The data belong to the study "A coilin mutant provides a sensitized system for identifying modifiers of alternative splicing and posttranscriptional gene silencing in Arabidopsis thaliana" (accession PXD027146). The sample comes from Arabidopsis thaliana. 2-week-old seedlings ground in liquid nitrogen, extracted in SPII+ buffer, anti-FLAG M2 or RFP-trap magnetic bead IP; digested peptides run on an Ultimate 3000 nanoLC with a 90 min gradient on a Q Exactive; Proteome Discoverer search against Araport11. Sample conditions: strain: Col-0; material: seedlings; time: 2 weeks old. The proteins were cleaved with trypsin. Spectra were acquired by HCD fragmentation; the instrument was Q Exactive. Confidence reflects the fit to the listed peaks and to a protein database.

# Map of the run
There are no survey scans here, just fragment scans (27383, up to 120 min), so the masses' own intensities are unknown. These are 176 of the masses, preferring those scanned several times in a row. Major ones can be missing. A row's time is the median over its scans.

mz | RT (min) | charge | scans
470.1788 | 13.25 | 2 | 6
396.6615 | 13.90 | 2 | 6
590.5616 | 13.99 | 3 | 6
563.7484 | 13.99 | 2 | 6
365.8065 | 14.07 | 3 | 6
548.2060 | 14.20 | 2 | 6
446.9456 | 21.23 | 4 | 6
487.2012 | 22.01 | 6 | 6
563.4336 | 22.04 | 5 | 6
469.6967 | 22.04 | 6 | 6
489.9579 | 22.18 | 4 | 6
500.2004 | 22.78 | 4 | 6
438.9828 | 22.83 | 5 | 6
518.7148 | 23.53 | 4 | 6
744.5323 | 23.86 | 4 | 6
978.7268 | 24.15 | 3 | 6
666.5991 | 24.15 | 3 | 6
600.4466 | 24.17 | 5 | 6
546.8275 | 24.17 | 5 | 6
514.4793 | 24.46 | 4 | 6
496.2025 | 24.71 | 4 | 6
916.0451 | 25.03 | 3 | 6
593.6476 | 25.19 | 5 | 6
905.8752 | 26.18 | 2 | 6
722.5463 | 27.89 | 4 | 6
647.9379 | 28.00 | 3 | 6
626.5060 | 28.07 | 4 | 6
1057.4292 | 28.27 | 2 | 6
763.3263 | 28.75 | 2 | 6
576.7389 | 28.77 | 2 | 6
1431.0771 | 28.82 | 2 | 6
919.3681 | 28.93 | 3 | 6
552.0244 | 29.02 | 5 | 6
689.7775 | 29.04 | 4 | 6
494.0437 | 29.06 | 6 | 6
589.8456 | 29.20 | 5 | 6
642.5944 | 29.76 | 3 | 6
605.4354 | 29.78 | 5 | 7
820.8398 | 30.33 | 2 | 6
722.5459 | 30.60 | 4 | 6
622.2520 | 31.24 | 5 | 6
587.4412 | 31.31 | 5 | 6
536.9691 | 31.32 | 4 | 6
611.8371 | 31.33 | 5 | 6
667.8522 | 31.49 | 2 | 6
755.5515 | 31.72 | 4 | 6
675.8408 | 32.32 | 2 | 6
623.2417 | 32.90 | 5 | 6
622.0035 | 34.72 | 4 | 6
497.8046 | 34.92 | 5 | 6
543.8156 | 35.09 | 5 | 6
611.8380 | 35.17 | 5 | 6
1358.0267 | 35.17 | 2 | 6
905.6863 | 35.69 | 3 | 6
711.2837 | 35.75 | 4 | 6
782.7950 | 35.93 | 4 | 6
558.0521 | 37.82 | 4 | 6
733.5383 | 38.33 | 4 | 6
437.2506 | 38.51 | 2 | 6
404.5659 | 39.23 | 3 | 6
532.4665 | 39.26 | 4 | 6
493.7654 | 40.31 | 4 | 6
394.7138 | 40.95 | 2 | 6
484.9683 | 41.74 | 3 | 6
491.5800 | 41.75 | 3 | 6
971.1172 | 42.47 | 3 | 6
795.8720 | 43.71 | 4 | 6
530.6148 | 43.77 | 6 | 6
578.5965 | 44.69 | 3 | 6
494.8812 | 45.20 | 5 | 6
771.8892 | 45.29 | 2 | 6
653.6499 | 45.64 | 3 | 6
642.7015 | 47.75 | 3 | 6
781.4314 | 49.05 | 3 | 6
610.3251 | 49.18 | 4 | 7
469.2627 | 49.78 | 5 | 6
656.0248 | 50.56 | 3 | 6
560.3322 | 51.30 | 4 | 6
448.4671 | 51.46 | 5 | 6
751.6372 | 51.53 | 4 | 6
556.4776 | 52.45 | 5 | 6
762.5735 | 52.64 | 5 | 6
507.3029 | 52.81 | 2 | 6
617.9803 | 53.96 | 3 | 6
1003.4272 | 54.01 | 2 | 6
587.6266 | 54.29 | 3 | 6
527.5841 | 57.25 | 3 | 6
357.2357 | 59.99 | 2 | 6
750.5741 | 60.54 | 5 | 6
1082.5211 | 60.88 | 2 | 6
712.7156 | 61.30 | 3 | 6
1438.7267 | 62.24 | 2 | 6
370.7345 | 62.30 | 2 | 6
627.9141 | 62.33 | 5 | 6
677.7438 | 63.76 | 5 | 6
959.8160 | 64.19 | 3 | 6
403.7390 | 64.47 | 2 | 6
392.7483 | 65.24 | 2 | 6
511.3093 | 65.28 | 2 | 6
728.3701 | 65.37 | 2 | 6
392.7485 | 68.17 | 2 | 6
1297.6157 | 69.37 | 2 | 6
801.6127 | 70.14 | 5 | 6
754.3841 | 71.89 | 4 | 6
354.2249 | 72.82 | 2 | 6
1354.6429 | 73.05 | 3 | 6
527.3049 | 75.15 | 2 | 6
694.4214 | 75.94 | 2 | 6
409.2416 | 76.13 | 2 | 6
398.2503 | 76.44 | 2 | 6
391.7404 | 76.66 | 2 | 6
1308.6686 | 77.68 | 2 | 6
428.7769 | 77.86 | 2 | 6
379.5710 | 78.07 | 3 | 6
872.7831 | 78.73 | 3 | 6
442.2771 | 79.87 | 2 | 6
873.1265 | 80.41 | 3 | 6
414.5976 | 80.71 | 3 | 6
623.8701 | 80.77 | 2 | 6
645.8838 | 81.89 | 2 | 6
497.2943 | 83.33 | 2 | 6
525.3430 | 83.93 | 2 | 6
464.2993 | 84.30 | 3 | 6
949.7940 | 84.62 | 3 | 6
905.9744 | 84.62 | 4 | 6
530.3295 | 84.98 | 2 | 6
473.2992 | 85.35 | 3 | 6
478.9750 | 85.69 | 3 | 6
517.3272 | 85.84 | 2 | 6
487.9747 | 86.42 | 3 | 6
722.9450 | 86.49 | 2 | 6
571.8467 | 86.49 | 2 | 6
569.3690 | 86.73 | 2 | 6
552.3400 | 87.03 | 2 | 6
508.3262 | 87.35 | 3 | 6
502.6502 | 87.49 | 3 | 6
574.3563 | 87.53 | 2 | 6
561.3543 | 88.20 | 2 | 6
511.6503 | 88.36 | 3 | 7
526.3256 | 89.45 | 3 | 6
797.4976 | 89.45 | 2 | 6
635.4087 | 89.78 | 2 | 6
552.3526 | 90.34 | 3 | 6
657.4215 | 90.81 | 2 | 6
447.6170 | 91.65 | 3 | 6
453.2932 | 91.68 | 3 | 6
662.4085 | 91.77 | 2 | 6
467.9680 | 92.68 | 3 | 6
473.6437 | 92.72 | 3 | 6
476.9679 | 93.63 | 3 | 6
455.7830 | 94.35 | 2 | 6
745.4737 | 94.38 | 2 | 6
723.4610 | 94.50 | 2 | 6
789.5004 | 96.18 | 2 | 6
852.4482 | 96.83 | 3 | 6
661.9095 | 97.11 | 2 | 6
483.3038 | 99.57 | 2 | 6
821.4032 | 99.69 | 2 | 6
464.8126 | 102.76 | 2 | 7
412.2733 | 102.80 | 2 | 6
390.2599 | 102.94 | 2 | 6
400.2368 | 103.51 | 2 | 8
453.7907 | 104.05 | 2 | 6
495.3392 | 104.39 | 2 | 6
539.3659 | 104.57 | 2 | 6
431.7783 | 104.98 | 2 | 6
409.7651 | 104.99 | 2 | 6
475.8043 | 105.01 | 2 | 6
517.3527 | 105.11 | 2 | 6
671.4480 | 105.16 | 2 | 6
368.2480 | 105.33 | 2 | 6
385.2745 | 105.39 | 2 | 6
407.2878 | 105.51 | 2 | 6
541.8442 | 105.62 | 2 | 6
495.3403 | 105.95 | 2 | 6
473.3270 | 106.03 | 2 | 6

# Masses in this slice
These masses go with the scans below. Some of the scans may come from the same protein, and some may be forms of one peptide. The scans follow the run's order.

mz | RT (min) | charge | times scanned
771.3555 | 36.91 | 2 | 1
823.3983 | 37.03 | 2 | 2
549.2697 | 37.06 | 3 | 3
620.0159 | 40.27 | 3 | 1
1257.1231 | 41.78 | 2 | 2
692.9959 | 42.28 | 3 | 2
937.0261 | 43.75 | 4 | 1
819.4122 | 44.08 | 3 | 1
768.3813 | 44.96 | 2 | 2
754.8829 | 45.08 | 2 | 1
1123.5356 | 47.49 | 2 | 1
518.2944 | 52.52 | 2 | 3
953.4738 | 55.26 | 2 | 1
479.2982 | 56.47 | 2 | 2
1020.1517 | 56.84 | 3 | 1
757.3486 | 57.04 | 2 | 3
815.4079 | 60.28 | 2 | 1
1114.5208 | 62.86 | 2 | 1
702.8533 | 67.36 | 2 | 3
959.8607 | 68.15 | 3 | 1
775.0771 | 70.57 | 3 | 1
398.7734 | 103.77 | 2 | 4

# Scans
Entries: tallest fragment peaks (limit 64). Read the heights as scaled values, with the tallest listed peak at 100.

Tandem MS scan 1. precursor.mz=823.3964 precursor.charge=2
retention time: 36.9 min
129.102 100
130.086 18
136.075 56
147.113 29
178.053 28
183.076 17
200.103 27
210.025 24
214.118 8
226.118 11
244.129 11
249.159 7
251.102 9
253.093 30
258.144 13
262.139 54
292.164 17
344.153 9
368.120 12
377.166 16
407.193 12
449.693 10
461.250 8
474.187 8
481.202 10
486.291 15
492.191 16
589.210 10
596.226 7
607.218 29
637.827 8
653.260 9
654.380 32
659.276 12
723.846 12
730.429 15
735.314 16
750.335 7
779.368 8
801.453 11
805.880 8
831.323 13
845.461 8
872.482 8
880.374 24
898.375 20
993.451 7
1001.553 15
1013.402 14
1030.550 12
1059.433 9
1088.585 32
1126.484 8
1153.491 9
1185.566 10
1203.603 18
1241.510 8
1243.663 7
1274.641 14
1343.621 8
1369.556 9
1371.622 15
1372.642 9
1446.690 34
Rank 1: AQGDADSGVDRLWQK
Estimated probability: 99%
From: Small ribosomal subunit protein eS21z (RPS21B, Q9M337) (or a close relative)
Ions assigned:
y1-H2O 129.102
y13 1446.690
y9 1088.585
y1 147.113
b2 200.103
y10 1203.603
y1-NH3 130.086
b2-NH3 183.076
y5 730.429
b13 1371.622
y8 1001.553
y11 1274.641
y2-NH3 258.144
y13^2 723.846
int SGV-H2O 226.118
int SGV 244.129
b12 1185.566
y12-NH3 1372.642
y11^2 637.827
y6 845.461
y14-NH3^2 779.368
y3 461.250
b14^2 750.335
Looks chimeric with: IYDTC(cam)IGC(cam)TQC(cam)VR (2+, m/z 823.36): b5 653.260, y7 880.374, y9 1153.491, y11 1369.556

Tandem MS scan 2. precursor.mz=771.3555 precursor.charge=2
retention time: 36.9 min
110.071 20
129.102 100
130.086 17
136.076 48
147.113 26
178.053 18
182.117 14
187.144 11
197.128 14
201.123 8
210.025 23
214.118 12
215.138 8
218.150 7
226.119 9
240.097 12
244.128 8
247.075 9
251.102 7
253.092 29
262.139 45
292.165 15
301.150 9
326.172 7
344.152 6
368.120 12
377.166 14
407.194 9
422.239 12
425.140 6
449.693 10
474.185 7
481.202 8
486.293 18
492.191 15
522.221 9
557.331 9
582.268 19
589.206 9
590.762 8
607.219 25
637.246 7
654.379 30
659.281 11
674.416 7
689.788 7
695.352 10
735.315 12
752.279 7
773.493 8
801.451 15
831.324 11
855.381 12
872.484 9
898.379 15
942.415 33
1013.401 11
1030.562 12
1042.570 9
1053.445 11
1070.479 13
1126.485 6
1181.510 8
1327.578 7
Rank 1: LTEQQSC(cam)LC(cam)GFAK
Estimated probability: 99%
From: At1g66850 (At1g66850, Q9C9N7)
Ions assigned:
y1-H2O 129.102
y8 942.415
y1 147.113
y5 582.268
y1-NH3 130.086
b2-H2O 197.128
y9 1070.479
y4 422.239
y7 855.381
y9-NH3 1053.445
a2 187.144
y6 695.352
y2-NH3 201.123
y10-NH3 1181.510
b2 215.138
y10-H2O^2 590.762
y11 1327.578
y2 218.150
b3-H2O 326.172

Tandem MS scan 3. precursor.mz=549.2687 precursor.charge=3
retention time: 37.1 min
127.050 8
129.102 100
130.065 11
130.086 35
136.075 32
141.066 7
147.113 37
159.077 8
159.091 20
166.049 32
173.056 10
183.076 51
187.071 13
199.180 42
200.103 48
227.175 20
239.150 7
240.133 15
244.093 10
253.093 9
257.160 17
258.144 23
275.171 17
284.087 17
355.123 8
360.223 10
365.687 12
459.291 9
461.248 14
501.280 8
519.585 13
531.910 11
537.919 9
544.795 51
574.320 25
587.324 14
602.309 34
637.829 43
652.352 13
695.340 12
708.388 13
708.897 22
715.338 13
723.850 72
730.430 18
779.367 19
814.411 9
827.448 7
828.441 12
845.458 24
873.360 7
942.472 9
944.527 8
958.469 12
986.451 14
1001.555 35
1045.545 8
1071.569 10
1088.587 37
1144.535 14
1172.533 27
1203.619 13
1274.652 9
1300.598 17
Same neutral mass as scan 1, in a different charge state and at about the same time. Recurring here: scan 1's y5, y6, y8, y9, y10, y11, y11^2 and y13^2.
Rank 1: AQGDADSGVDRLWQK
Estimated probability: 99%
From: Small ribosomal subunit protein eS21z (RPS21B, Q9M337) (or a close relative)
Ions assigned:
y1-H2O 129.102
y13^2 723.850
y9^2 544.795
b2-NH3 183.076
b2 200.103
y11^2 637.829
y1 147.113
y9 1088.587
y1-NH3 130.086
y8 1001.555
y10^2 602.309
y6 845.458
y2-NH3 258.144
imm(W) 159.091
y14-NH3^2 779.367
y5 730.430
y2 275.171
y2-H2O 257.160
y3 461.248
int DA 187.071
y13-NH3^2 715.338
y10 1203.619
y6-NH3 828.441
y12^2 695.340
int GDA 244.093
int GD 173.056
y9-NH3 1071.569
y11 1274.652
y8^2 501.280
int DA-CO 159.077
b4-NH3 355.123
y7 944.527
y6-H2O 827.448
Looks chimeric with: LLIEKDDLKDVAAAK (3+, m/z 547.99): b2 227.175, y4 360.223, y5 459.291, y6 574.320, y10 1045.545

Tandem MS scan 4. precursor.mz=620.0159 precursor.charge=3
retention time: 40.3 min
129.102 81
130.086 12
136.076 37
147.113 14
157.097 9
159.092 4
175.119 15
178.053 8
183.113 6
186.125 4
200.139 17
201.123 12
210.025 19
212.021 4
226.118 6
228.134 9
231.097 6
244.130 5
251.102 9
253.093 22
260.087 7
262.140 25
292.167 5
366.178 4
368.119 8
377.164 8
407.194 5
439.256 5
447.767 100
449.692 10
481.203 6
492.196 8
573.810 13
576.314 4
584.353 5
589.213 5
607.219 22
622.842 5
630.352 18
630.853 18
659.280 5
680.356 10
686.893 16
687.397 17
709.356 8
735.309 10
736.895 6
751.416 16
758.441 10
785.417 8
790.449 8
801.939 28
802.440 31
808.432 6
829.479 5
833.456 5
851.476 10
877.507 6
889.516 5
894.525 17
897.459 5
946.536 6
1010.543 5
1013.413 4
Rank 1: GVVTEIIHDPGRGAPLAR
Estimated probability: 99%
From: Large ribosomal subunit protein uL2z (RPL8A, P46286) (or a close relative)
Ions assigned:
y9^2 447.767
a2 129.102
y15^2 13C 802.440
y15^2 801.939
int HD 253.093
y12^2 13C 630.853
y12^2 630.352
y13^2 13C 687.397
y9 894.525
y13^2 686.893
y14^2 751.416
y1 175.119
y11^2 573.810
int VT 201.123
y16^2 851.476
b2 157.097
int TE 231.097
y9-NH3 877.507
int GAP 226.118
int VT-H2O 183.113
y6 584.353
y9-NH3^2 439.256
b17-H2O^2 833.456
int IHD 366.178

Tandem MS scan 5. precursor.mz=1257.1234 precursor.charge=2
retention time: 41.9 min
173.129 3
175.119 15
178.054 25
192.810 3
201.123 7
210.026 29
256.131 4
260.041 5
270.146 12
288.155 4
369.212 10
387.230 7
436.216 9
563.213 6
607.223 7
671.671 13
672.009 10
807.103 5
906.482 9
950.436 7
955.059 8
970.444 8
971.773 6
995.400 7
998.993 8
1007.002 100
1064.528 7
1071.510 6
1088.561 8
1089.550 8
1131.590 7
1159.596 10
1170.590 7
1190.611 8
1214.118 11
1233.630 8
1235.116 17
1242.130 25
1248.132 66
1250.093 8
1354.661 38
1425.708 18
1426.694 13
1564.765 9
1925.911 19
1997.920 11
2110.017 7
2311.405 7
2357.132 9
Rank 1: ISSVLAGGSC(cam)RAPSTYGGGLSVSSSR
Estimated probability: 90%
From: Keratin, type I cytoskeletal 14 (KRT14, P02533, Homo sapiens) (or a close relative), a common contaminant
Ions assigned:
precursor-H2O^2 1248.132
y14 1354.661
y20-NH3 1925.911
y15 1425.708
y1 175.119
b15-H2O 1426.694
b3-H2O 270.146
b4-H2O 369.212
b12 1159.596
y4 436.216
y16-NH3 1564.765
b11 1088.561
b4 387.230
y12 1170.590
y22-NH3 2110.017
b2 201.123
b11-NH3 1071.510
int APS 256.131
b3 288.155
a2 173.129

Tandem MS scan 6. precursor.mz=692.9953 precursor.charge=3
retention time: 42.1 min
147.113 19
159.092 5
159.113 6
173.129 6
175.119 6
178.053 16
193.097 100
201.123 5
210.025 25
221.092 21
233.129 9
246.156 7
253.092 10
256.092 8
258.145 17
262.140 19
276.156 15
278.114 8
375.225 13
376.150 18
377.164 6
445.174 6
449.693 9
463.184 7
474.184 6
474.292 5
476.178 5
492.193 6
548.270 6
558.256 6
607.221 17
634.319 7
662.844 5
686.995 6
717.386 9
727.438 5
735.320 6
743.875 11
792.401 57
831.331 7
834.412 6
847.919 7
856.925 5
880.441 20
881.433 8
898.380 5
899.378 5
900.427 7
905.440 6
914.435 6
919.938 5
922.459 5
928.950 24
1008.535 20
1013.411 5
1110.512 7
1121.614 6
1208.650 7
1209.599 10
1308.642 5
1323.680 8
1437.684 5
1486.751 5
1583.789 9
Rank 1: ISDKADNFNSRSGSFFER
Estimated probability: 55%
From: SUN domain-containing protein 5 (SUN5, F4JPE9), if the peptide is right
Ions assigned:
b5^2 258.145
y15^2 881.433
a2 173.129
y1 175.119
precursor-H2O^3 686.995
b2 201.123

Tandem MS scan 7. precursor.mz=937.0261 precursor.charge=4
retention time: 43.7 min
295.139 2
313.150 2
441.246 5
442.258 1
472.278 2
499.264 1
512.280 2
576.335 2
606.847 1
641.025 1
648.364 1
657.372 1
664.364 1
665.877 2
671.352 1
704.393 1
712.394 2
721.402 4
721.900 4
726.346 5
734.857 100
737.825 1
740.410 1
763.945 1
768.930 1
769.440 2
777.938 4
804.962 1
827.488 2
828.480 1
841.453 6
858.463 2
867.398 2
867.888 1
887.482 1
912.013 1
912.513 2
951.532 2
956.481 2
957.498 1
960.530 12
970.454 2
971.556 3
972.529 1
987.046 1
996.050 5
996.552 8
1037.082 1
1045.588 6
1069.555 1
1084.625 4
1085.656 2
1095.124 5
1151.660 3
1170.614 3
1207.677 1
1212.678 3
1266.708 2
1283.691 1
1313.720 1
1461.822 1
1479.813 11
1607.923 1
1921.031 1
Rank 1: unassigned

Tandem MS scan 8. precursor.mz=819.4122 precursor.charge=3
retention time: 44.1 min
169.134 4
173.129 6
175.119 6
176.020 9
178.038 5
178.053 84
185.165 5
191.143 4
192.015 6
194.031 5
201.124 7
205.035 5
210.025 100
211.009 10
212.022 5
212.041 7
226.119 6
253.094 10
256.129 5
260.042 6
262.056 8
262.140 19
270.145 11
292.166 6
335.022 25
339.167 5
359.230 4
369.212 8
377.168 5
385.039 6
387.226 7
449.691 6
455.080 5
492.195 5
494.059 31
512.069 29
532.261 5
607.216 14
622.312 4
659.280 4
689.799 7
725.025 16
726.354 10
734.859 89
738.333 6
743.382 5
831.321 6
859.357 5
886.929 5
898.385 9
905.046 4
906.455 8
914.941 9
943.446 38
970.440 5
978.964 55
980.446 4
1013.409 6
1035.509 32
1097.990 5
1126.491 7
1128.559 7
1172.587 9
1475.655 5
Against scan 5, this peptide measures about 57.02 Da lighter. Shared peaks include scan 5's b2, b4 and y1.
Rank 1: ISSVLAGGSCRAPSTYGGGLSVSSSR
Estimated probability: 90%
From: Keratin, type I cytoskeletal 14 (KRT14, P02533, Homo sapiens) (or a close relative), a common contaminant
Ions assigned:
y21^2 978.964
y20^2 943.446
y22^2 1035.509
b3-H2O 270.145
y19^2 914.941
y10 906.455
b4-H2O 369.212
b2 201.124
y24^2 1128.559
b4 387.226
y1 175.119
a2 173.129
y21-NH3^2 970.440
int APS 256.129
y6 622.312
a4 359.230

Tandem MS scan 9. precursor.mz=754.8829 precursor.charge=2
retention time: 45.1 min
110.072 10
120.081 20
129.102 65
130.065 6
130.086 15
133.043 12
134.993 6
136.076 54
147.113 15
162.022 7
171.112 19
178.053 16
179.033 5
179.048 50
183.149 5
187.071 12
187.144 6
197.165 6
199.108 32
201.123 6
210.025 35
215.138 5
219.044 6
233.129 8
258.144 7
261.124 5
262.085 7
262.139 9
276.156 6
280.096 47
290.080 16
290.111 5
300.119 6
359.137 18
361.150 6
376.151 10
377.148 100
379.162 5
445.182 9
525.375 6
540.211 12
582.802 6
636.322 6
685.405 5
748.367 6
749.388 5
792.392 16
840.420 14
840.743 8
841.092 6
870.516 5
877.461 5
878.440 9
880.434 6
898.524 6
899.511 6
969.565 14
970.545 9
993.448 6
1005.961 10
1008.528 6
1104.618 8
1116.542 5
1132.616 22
Rank 1: KVLLAC(cam)NVAYPTC(cam)
Estimated probability: 99%
From: At1g66850 (At1g66850, Q9C9N7)
Ions assigned:
y3 377.148
imm(Y) 136.076
y1 179.048
y2 280.096
b10 1132.616
y3-H2O 359.137
imm(C(cam)) 133.043
y4 540.211
int AC(cam)NV 445.182
a10 1104.618
y2-H2O 262.085
b5 525.375
b8 898.524
b6 685.405

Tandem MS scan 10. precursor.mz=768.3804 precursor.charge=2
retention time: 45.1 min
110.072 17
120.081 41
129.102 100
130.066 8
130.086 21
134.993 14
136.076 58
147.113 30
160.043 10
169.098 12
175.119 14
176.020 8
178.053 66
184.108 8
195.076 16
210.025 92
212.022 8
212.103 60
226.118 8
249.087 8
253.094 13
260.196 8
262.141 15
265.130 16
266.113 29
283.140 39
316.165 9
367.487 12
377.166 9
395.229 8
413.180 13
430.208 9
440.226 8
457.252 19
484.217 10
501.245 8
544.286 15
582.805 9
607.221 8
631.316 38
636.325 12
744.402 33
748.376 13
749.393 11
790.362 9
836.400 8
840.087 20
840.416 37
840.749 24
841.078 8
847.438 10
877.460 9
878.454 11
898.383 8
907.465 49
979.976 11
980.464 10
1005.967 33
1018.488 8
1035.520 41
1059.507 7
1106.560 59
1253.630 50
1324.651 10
Rank 1: NPAFAQYISSPNAR
Estimated probability: 99%
From: At1g66850 (At1g66850, Q9C9N7)
Ions assigned:
b2 212.103
y10 1106.560
imm(Y) 136.076
y11 1253.630
y8 907.465
imm(F) 120.081
y9 1035.520
b3 283.140
y6 631.316
y7 744.402
b3-NH3 266.113
y4 457.252
b2-NH3 195.076
b3-H2O 265.130
y5 544.286
y1 175.119
b4-NH3 413.180
int PA 169.098
b5-NH3 484.217
b4 430.208
int PAF 316.165
y9-NH3 1018.488
b5 501.245
a2 184.108
y4-NH3 440.226

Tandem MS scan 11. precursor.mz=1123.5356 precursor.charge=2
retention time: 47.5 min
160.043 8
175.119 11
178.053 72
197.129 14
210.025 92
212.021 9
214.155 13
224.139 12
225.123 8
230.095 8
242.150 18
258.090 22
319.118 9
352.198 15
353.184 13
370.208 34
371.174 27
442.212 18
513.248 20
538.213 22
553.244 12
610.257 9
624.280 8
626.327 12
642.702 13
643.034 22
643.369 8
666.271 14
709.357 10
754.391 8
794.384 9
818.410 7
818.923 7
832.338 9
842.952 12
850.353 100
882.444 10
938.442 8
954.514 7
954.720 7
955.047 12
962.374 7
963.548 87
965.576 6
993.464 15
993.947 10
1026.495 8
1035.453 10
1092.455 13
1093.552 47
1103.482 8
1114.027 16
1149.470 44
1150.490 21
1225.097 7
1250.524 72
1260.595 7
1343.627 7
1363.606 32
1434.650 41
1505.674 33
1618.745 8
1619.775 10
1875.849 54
Rank 1: QLQPC(cam)LAAITGGGQPSGAC(cam)C(cam)AK picked at isotope +1
Estimated probability: 99%
From: At1g66850 (At1g66850, Q9C9N7)
Ions assigned:
y8 850.353
y13 1250.524
y19 1875.849
y12 1149.470
y15 1434.650
b3 370.208
y16 1505.674
y14 1363.606
int PC(cam)L 371.174
y4 538.213
int PC(cam) 258.090
int PC(cam)LAA 513.248
int PC(cam)LA 442.212
b2 242.150
precursor-H2O^2 1114.027
b3-H2O 352.198
y20-H2O^2 993.464
y6 666.271
y11 1092.455
a2 214.155
b3-NH3 353.184
b2-H2O 224.139
b17-NH3 1619.775
y20-NH3^2 993.947
y10 1035.453
b8 882.444
b7-NH3 794.384
y8-H2O 832.338
b5-NH3 610.257
y19^2 938.442
y17 1618.745
int PC(cam)-CO 230.095
b2-NH3 225.123

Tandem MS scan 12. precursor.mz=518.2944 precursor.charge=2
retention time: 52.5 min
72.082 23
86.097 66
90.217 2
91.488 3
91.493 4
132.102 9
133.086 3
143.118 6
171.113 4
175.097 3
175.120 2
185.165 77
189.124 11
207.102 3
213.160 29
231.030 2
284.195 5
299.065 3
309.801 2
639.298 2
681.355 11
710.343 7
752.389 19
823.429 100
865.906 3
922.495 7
Rank 1: LVLQIDNAK plus a sodium ion in place of a proton (+21.982 Da), site not determined
Estimated probability: 35%
Ions assigned:
y7 823.429
a2 185.165
imm(L/I) 86.097
b2 213.160
imm(V) 72.082
y8 922.495
y6 710.343

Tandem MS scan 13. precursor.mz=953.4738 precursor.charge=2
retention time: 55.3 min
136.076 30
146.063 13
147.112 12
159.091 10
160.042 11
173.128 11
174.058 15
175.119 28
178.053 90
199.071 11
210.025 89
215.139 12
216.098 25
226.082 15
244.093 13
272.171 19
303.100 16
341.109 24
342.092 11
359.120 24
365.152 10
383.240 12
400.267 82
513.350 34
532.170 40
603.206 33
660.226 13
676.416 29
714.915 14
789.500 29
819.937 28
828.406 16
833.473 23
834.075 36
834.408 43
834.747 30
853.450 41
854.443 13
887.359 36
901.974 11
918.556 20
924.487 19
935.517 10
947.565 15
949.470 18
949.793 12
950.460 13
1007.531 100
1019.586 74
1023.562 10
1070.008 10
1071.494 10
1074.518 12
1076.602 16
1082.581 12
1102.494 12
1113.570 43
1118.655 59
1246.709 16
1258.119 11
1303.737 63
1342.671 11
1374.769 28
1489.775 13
Rank 1: (ac)-MENDAGQVTELYIPRK
Estimated probability: 99%
From: Small ribosomal subunit protein eS21z (RPS21B, Q9M337)
Ions assigned:
y3 400.267
y8 1019.586
y11 1303.737
y9 1118.655
b4 532.170
b8 887.359
y4 513.350
b5 603.206
imm(Y) 136.076
y5 676.416
y6 789.500
y12 1374.769
int EN-CO 216.098
int END 359.120
int END-H2O 341.109
b2 303.100
y10 1246.709
b1 174.058
int EN-H2O 226.082
int EN 244.093
b6 660.226
a1 146.063
y1 147.112
y3-NH3 383.240

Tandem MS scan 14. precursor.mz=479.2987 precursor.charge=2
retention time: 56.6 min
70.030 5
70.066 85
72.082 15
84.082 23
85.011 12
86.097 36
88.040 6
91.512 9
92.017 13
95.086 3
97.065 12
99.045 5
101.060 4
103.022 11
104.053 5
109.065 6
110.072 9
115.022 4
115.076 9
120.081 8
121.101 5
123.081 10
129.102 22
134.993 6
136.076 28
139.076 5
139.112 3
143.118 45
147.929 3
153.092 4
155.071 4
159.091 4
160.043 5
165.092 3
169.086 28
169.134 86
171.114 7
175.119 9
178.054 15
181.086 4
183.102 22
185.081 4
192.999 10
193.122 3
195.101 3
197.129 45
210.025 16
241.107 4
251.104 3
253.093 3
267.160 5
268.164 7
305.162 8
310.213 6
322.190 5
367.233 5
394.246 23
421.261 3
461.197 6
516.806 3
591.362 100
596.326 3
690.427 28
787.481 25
Rank 1: GLPVLGVFR
Estimated probability: 99%
From: 3-ketoacyl-CoA thiolase 2, peroxisomal (PED1, Q56WD9)
Ions assigned:
y5 591.362
int PV-CO 169.134
imm(P) 70.066
int PV 197.129
a2 143.118
imm(L/I) 86.097
y6 690.427
y7 787.481
y7^2 394.246
imm(V) 72.082
y1 175.119
imm(F) 120.081
y2-NH3 305.162
b2 171.114
b3 268.164
int LPV 310.213
b4 367.233
y2 322.190
y3 421.261

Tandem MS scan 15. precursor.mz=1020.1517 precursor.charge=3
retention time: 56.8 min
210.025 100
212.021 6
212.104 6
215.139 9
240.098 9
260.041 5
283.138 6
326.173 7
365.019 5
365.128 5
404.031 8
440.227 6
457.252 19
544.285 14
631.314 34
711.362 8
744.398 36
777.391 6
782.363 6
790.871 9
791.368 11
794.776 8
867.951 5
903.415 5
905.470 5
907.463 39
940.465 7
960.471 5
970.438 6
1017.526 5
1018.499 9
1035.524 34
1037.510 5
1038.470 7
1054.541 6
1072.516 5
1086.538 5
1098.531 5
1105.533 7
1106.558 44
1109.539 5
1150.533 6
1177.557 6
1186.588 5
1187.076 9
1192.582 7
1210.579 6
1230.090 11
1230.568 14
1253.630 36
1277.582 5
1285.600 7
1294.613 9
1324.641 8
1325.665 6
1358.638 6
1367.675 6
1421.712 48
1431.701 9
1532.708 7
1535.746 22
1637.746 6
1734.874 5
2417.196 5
Against scan 10, this peptide measures about 1522.69 Da heavier. The peaks in common include scan 10's y4, y5, y6, y7, y8, y9, y10 and y11.
Rank 1: LTEQQSC(cam)LC(cam)GFAKNPAFAQYISSPNAR
Estimated probability: 99%
From: At1g66850 (At1g66850, Q9C9N7)
Ions assigned:
y13 1421.712
y10 1106.558
y8 907.463
y7 744.398
y11 1253.630
y9 1035.524
y6 631.314
y14 1535.746
y4 457.252
y5 544.285
y22^2 1230.090
y9-NH3 1018.499
b2 215.139
y13^2 711.362
y23-NH3^2 1285.600
b3-H2O 326.173
b14 1637.746
y21-H2O^2 1177.557
int NPA 283.138
int NP 212.104
y4-NH3 440.227
y9-H2O 1017.526
y16 1734.874
y16^2 867.951
int C(cam)GF 365.128
b16^2 903.415

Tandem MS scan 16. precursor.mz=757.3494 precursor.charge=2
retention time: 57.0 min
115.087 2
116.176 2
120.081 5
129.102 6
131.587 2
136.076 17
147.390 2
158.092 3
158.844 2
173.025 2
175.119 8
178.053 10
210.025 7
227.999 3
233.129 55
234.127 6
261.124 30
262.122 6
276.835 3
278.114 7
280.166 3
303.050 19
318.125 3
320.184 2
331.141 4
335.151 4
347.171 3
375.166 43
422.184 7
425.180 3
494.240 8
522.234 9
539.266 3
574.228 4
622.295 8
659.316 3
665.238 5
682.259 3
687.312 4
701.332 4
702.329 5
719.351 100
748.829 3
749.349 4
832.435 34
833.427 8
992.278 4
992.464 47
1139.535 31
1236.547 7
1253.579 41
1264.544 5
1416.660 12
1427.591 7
Rank 1: PYNFC(cam)LPSLSC(cam)R
Estimated probability: 99%
Ions assigned:
y6 719.351
a2 233.129
y8 992.464
b3 375.166
y10 1253.579
y7 832.435
y9 1139.535
b2 261.124
imm(Y) 136.076
b4 522.234
a4 494.240
y1 175.119
y5 622.295
int YN 278.114
y10-NH3 1236.547
y3 422.184
imm(F) 120.081
b5-NH3 665.238
y6-NH3 702.329
y6-H2O 701.332
y2 335.151
a3 347.171
int YNF 425.180
precursor-NH3^2 748.829
y1-NH3 158.092
y2-NH3 318.125
b5 682.259

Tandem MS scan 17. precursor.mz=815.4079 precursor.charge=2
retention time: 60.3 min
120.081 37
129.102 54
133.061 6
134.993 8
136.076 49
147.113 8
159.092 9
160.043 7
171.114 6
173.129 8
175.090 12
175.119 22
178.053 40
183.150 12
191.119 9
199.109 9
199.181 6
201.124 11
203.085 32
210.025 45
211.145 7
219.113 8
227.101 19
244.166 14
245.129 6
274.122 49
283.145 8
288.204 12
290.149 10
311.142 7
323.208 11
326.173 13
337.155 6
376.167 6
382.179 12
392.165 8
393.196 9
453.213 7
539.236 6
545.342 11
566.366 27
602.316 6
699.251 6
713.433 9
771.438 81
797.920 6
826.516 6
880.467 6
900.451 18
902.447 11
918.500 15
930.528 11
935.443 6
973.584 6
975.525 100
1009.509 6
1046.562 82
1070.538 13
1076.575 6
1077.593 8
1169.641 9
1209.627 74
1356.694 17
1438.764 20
Rank 1: MAAFYAGFPETVAVR
Estimated probability: 99%
From: 3-ketoacyl-CoA thiolase 2, peroxisomal (PED1, Q56WD9)
Ions assigned:
y9 975.525
y10 1046.562
y7 771.438
y11 1209.627
b3 274.122
imm(Y) 136.076
imm(F) 120.081
b2 203.085
y1 175.119
int PE 227.101
y12 1356.694
y8 918.500
int AFY 382.179
a2 175.090
int TV 201.124
y5 545.342
int AAF 290.149
int AF-CO 191.119
int PE-CO 199.109
int AF 219.113
int FY-CO 283.145
int TV-CO 173.129
int FY 311.142
int AAFY 453.213
int VA 171.114
int FP 245.129

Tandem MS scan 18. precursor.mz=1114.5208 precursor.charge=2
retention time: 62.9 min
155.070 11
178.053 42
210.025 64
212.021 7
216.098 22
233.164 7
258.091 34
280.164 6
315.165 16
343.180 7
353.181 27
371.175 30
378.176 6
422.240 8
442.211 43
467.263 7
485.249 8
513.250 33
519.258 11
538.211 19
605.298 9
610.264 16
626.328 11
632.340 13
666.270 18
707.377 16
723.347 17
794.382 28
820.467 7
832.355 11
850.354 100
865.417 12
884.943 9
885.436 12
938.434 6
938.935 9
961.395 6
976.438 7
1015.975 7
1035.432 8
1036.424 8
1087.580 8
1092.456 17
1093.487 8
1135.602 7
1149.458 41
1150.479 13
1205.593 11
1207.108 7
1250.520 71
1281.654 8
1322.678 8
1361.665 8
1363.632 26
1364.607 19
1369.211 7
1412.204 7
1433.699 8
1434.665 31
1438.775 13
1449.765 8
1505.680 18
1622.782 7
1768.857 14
Rank 1: (pyro)-QLQPC(cam)LAAITGGGQPSGAC(cam)C(cam)AK
Estimated probability: 99%
From: At1g66850 (At1g66850, Q9C9N7)
Ions assigned:
y8 850.354
y13 1250.520
int PC(cam)LA 442.211
int PC(cam) 258.091
int PC(cam)LAA 513.250
int PC(cam)L 371.175
b7 794.382
b3 353.181
int TGG 216.098
y4 538.211
y6 666.270
y16 1505.680
b6 723.347
y11 1092.456
b5 610.264
b8 865.417
int PC(cam)LAAI 626.328
y19^2 13C 938.935
b14-NH3 1361.665
y10 1035.432
y9-NH3 961.395
y3 378.176
y19^2 938.434

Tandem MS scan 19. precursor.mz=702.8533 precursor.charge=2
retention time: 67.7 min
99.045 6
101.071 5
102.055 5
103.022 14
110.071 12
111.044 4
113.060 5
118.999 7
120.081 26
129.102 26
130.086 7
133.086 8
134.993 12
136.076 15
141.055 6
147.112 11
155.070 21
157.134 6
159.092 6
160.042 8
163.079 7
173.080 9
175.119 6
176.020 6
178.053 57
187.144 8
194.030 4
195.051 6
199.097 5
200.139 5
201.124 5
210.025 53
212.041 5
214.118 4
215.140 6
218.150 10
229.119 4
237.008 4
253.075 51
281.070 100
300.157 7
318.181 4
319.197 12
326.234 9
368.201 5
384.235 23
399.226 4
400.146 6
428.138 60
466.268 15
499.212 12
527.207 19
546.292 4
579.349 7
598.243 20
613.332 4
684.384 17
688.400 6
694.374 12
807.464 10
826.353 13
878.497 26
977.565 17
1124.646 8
Rank 1: C(pyrocam)HFVAIDIFTAK
Estimated probability: 75%
From: Eukaryotic translation initiation factor 5A-2 (ELF5A-2, Q93VP3), if the peptide is right
Ions assigned:
b2 281.070
b3 428.138
a2 253.075
imm(F) 120.081
y8 878.497
y1-H2O 129.102
b5 598.243
b4 527.207
y9 977.565
y4 466.268
b7 826.353
y3 319.197
a4 499.212
imm(H) 110.071
y6 694.374
y1 147.112
y7 807.464
y2 218.150
y1-NH3 130.086
int AID 300.157
y5 579.349
a3 400.146
y2-NH3 201.124
y2-H2O 200.139
int ID 229.119
int VAID 399.226
int FVA 318.181

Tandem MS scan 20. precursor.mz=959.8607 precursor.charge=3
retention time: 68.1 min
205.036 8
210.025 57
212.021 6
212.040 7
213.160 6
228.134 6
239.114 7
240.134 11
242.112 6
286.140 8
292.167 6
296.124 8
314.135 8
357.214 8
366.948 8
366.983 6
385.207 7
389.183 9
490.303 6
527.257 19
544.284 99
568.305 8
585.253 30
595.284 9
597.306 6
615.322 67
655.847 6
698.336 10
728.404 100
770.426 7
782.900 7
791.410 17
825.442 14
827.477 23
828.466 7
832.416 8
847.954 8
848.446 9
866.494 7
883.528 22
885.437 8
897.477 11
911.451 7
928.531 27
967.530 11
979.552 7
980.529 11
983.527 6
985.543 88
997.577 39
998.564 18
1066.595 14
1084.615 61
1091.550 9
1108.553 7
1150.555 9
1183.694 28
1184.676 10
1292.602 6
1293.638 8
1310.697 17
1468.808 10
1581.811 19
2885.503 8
Rank 1: ALIEKTNLNPSEVGDIVVGTVLAPGSQR
Estimated probability: 99%
From: 3-ketoacyl-CoA thiolase 2, peroxisomal (PED1, Q56WD9)
Ions assigned:
y7 728.404
y5 544.284
y10 985.543
y6 615.322
y11 1084.615
b9 997.577
int PSEVGD 585.253
y12 1183.694
y9 928.531
y8 827.477
b8 883.528
y5-NH3 527.257
b15 1581.811
b12 1310.697
b15^2 791.410
y11-H2O 1066.595
b17^2 897.477
y10-H2O 967.530
b9-NH3 980.529
y15 1468.808
int PSE 314.135
int PSE-H2O 296.124
int VVGT 357.214
int EVG 286.140
b16^2 847.954
b15-NH3^2 782.900
int VGDI 385.207
b8-NH3 866.494
b9-H2O 979.552
int PGS 242.112
b12^2 655.847
int NL 228.134
y6-H2O 597.306
int IV 213.160

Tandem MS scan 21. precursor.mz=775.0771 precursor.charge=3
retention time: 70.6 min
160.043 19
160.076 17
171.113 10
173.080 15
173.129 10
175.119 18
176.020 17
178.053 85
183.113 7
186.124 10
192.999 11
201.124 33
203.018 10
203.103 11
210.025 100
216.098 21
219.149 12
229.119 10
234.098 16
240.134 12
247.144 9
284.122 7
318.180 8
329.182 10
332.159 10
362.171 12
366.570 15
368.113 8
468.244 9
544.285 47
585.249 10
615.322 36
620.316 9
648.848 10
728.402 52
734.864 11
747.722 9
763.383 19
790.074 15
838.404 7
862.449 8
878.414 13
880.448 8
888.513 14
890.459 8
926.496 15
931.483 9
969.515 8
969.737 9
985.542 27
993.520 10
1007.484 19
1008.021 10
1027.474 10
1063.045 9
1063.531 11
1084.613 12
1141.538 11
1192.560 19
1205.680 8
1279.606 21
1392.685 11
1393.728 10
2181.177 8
Relative to scan 20, this peptide measures about 554.35 Da lighter. Shared peaks include that scan's y5, y6, y7, y10 and y11. Shifted by that mass: scan 20's b8 to 329.182 (b3 here), b15 to 1027.474 (b10 here).
Rank 1: TNLNPSEVGDIVVGTVLAPGSQR
Estimated probability: 90%
From: 3-ketoacyl-CoA thiolase 2, peroxisomal (PED1, Q56WD9)
Ions assigned:
y7 728.402
y5 544.285
y6 615.322
y10 985.542
b2 216.098
y1 175.119
y11 1084.613
b10 1027.474
b3 329.182
int PSEVGD 585.249
b8-NH3 838.404

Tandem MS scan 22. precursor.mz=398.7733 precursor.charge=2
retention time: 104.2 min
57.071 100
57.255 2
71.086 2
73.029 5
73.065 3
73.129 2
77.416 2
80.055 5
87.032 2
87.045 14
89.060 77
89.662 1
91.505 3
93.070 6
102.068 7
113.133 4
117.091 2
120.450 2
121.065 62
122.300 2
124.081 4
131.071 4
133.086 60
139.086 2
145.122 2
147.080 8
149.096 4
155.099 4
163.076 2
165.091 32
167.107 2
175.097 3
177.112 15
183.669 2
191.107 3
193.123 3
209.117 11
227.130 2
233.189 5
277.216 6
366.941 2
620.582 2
Rank 1: unknown

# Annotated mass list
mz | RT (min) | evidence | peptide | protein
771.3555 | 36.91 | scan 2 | LTEQQSC(cam)LC(cam)GFAK | At1g66850 (Q9C9N7)
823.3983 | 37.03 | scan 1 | AQGDADSGVDRLWQK | RPS21B (or a close relative)
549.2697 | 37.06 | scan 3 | AQGDADSGVDRLWQK | RPS21B (or a close relative)
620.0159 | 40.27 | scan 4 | GVVTEIIHDPGRGAPLAR | RPL8A (or a close relative)
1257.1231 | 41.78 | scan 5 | ISSVLAGGSC(cam)RAPSTYGGGLSVSSSR | KRT14 of Homo sapiens (or a close relative), a contaminant
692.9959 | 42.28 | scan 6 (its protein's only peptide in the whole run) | ISDKADNFNSRSGSFFER (uncertain) | SUN5, if the peptide is right (rests on one peptide)
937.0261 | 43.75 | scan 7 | unknown | -
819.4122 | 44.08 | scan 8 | ISSVLAGGSCRAPSTYGGGLSVSSSR | KRT14 of Homo sapiens (or a close relative), a contaminant
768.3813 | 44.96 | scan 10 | NPAFAQYISSPNAR | At1g66850 (Q9C9N7)
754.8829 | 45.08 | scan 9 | KVLLAC(cam)NVAYPTC(cam) | At1g66850 (Q9C9N7)
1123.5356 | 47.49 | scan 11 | QLQPC(cam)LAAITGGGQPSGAC(cam)C(cam)AK picked at isotope +1 | At1g66850 (Q9C9N7)
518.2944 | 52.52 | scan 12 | LVLQIDNAK, carrying a sodium ion in place of a proton (+21.982 Da) at an undetermined site (only a guess) | -
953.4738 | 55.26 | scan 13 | (ac)-MENDAGQVTELYIPRK | RPS21B
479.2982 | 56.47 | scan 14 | GLPVLGVFR | PED1
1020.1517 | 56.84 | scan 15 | LTEQQSC(cam)LC(cam)GFAKNPAFAQYISSPNAR | At1g66850 (Q9C9N7)
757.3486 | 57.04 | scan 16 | PYNFC(cam)LPSLSC(cam)R | -
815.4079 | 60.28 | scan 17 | MAAFYAGFPETVAVR | PED1
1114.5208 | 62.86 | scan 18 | (pyro)-QLQPC(cam)LAAITGGGQPSGAC(cam)C(cam)AK | At1g66850 (Q9C9N7)
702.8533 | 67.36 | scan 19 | C(pyrocam)HFVAIDIFTAK (uncertain) | ELF5A-2, if the peptide is right
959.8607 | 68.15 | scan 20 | ALIEKTNLNPSEVGDIVVGTVLAPGSQR | PED1
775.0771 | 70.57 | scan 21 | TNLNPSEVGDIVVGTVLAPGSQR | PED1
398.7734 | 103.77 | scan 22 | unknown | -

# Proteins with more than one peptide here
- Scans 1, 3 and 13: 2 peptides of Small ribosomal subunit protein eS21z (RPS21B, Q9M337). These scans cover residues 1-16 and 60-74 of its 82 residues. 1 of the peptides could also come from a close relative.
- Scans 2, 9, 10, 11, 15 and 18: 5 peptides of At1g66850 (At1g66850, Q9C9N7). These scans cover residues 41-102 of its 102 residues.
- Scans 14, 17, 20 and 21: 4 peptides of 3-ketoacyl-CoA thiolase 2, peroxisomal (PED1, Q56WD9). These scans cover residues 85-112, 118-132 and 313-321 of its 462 residues.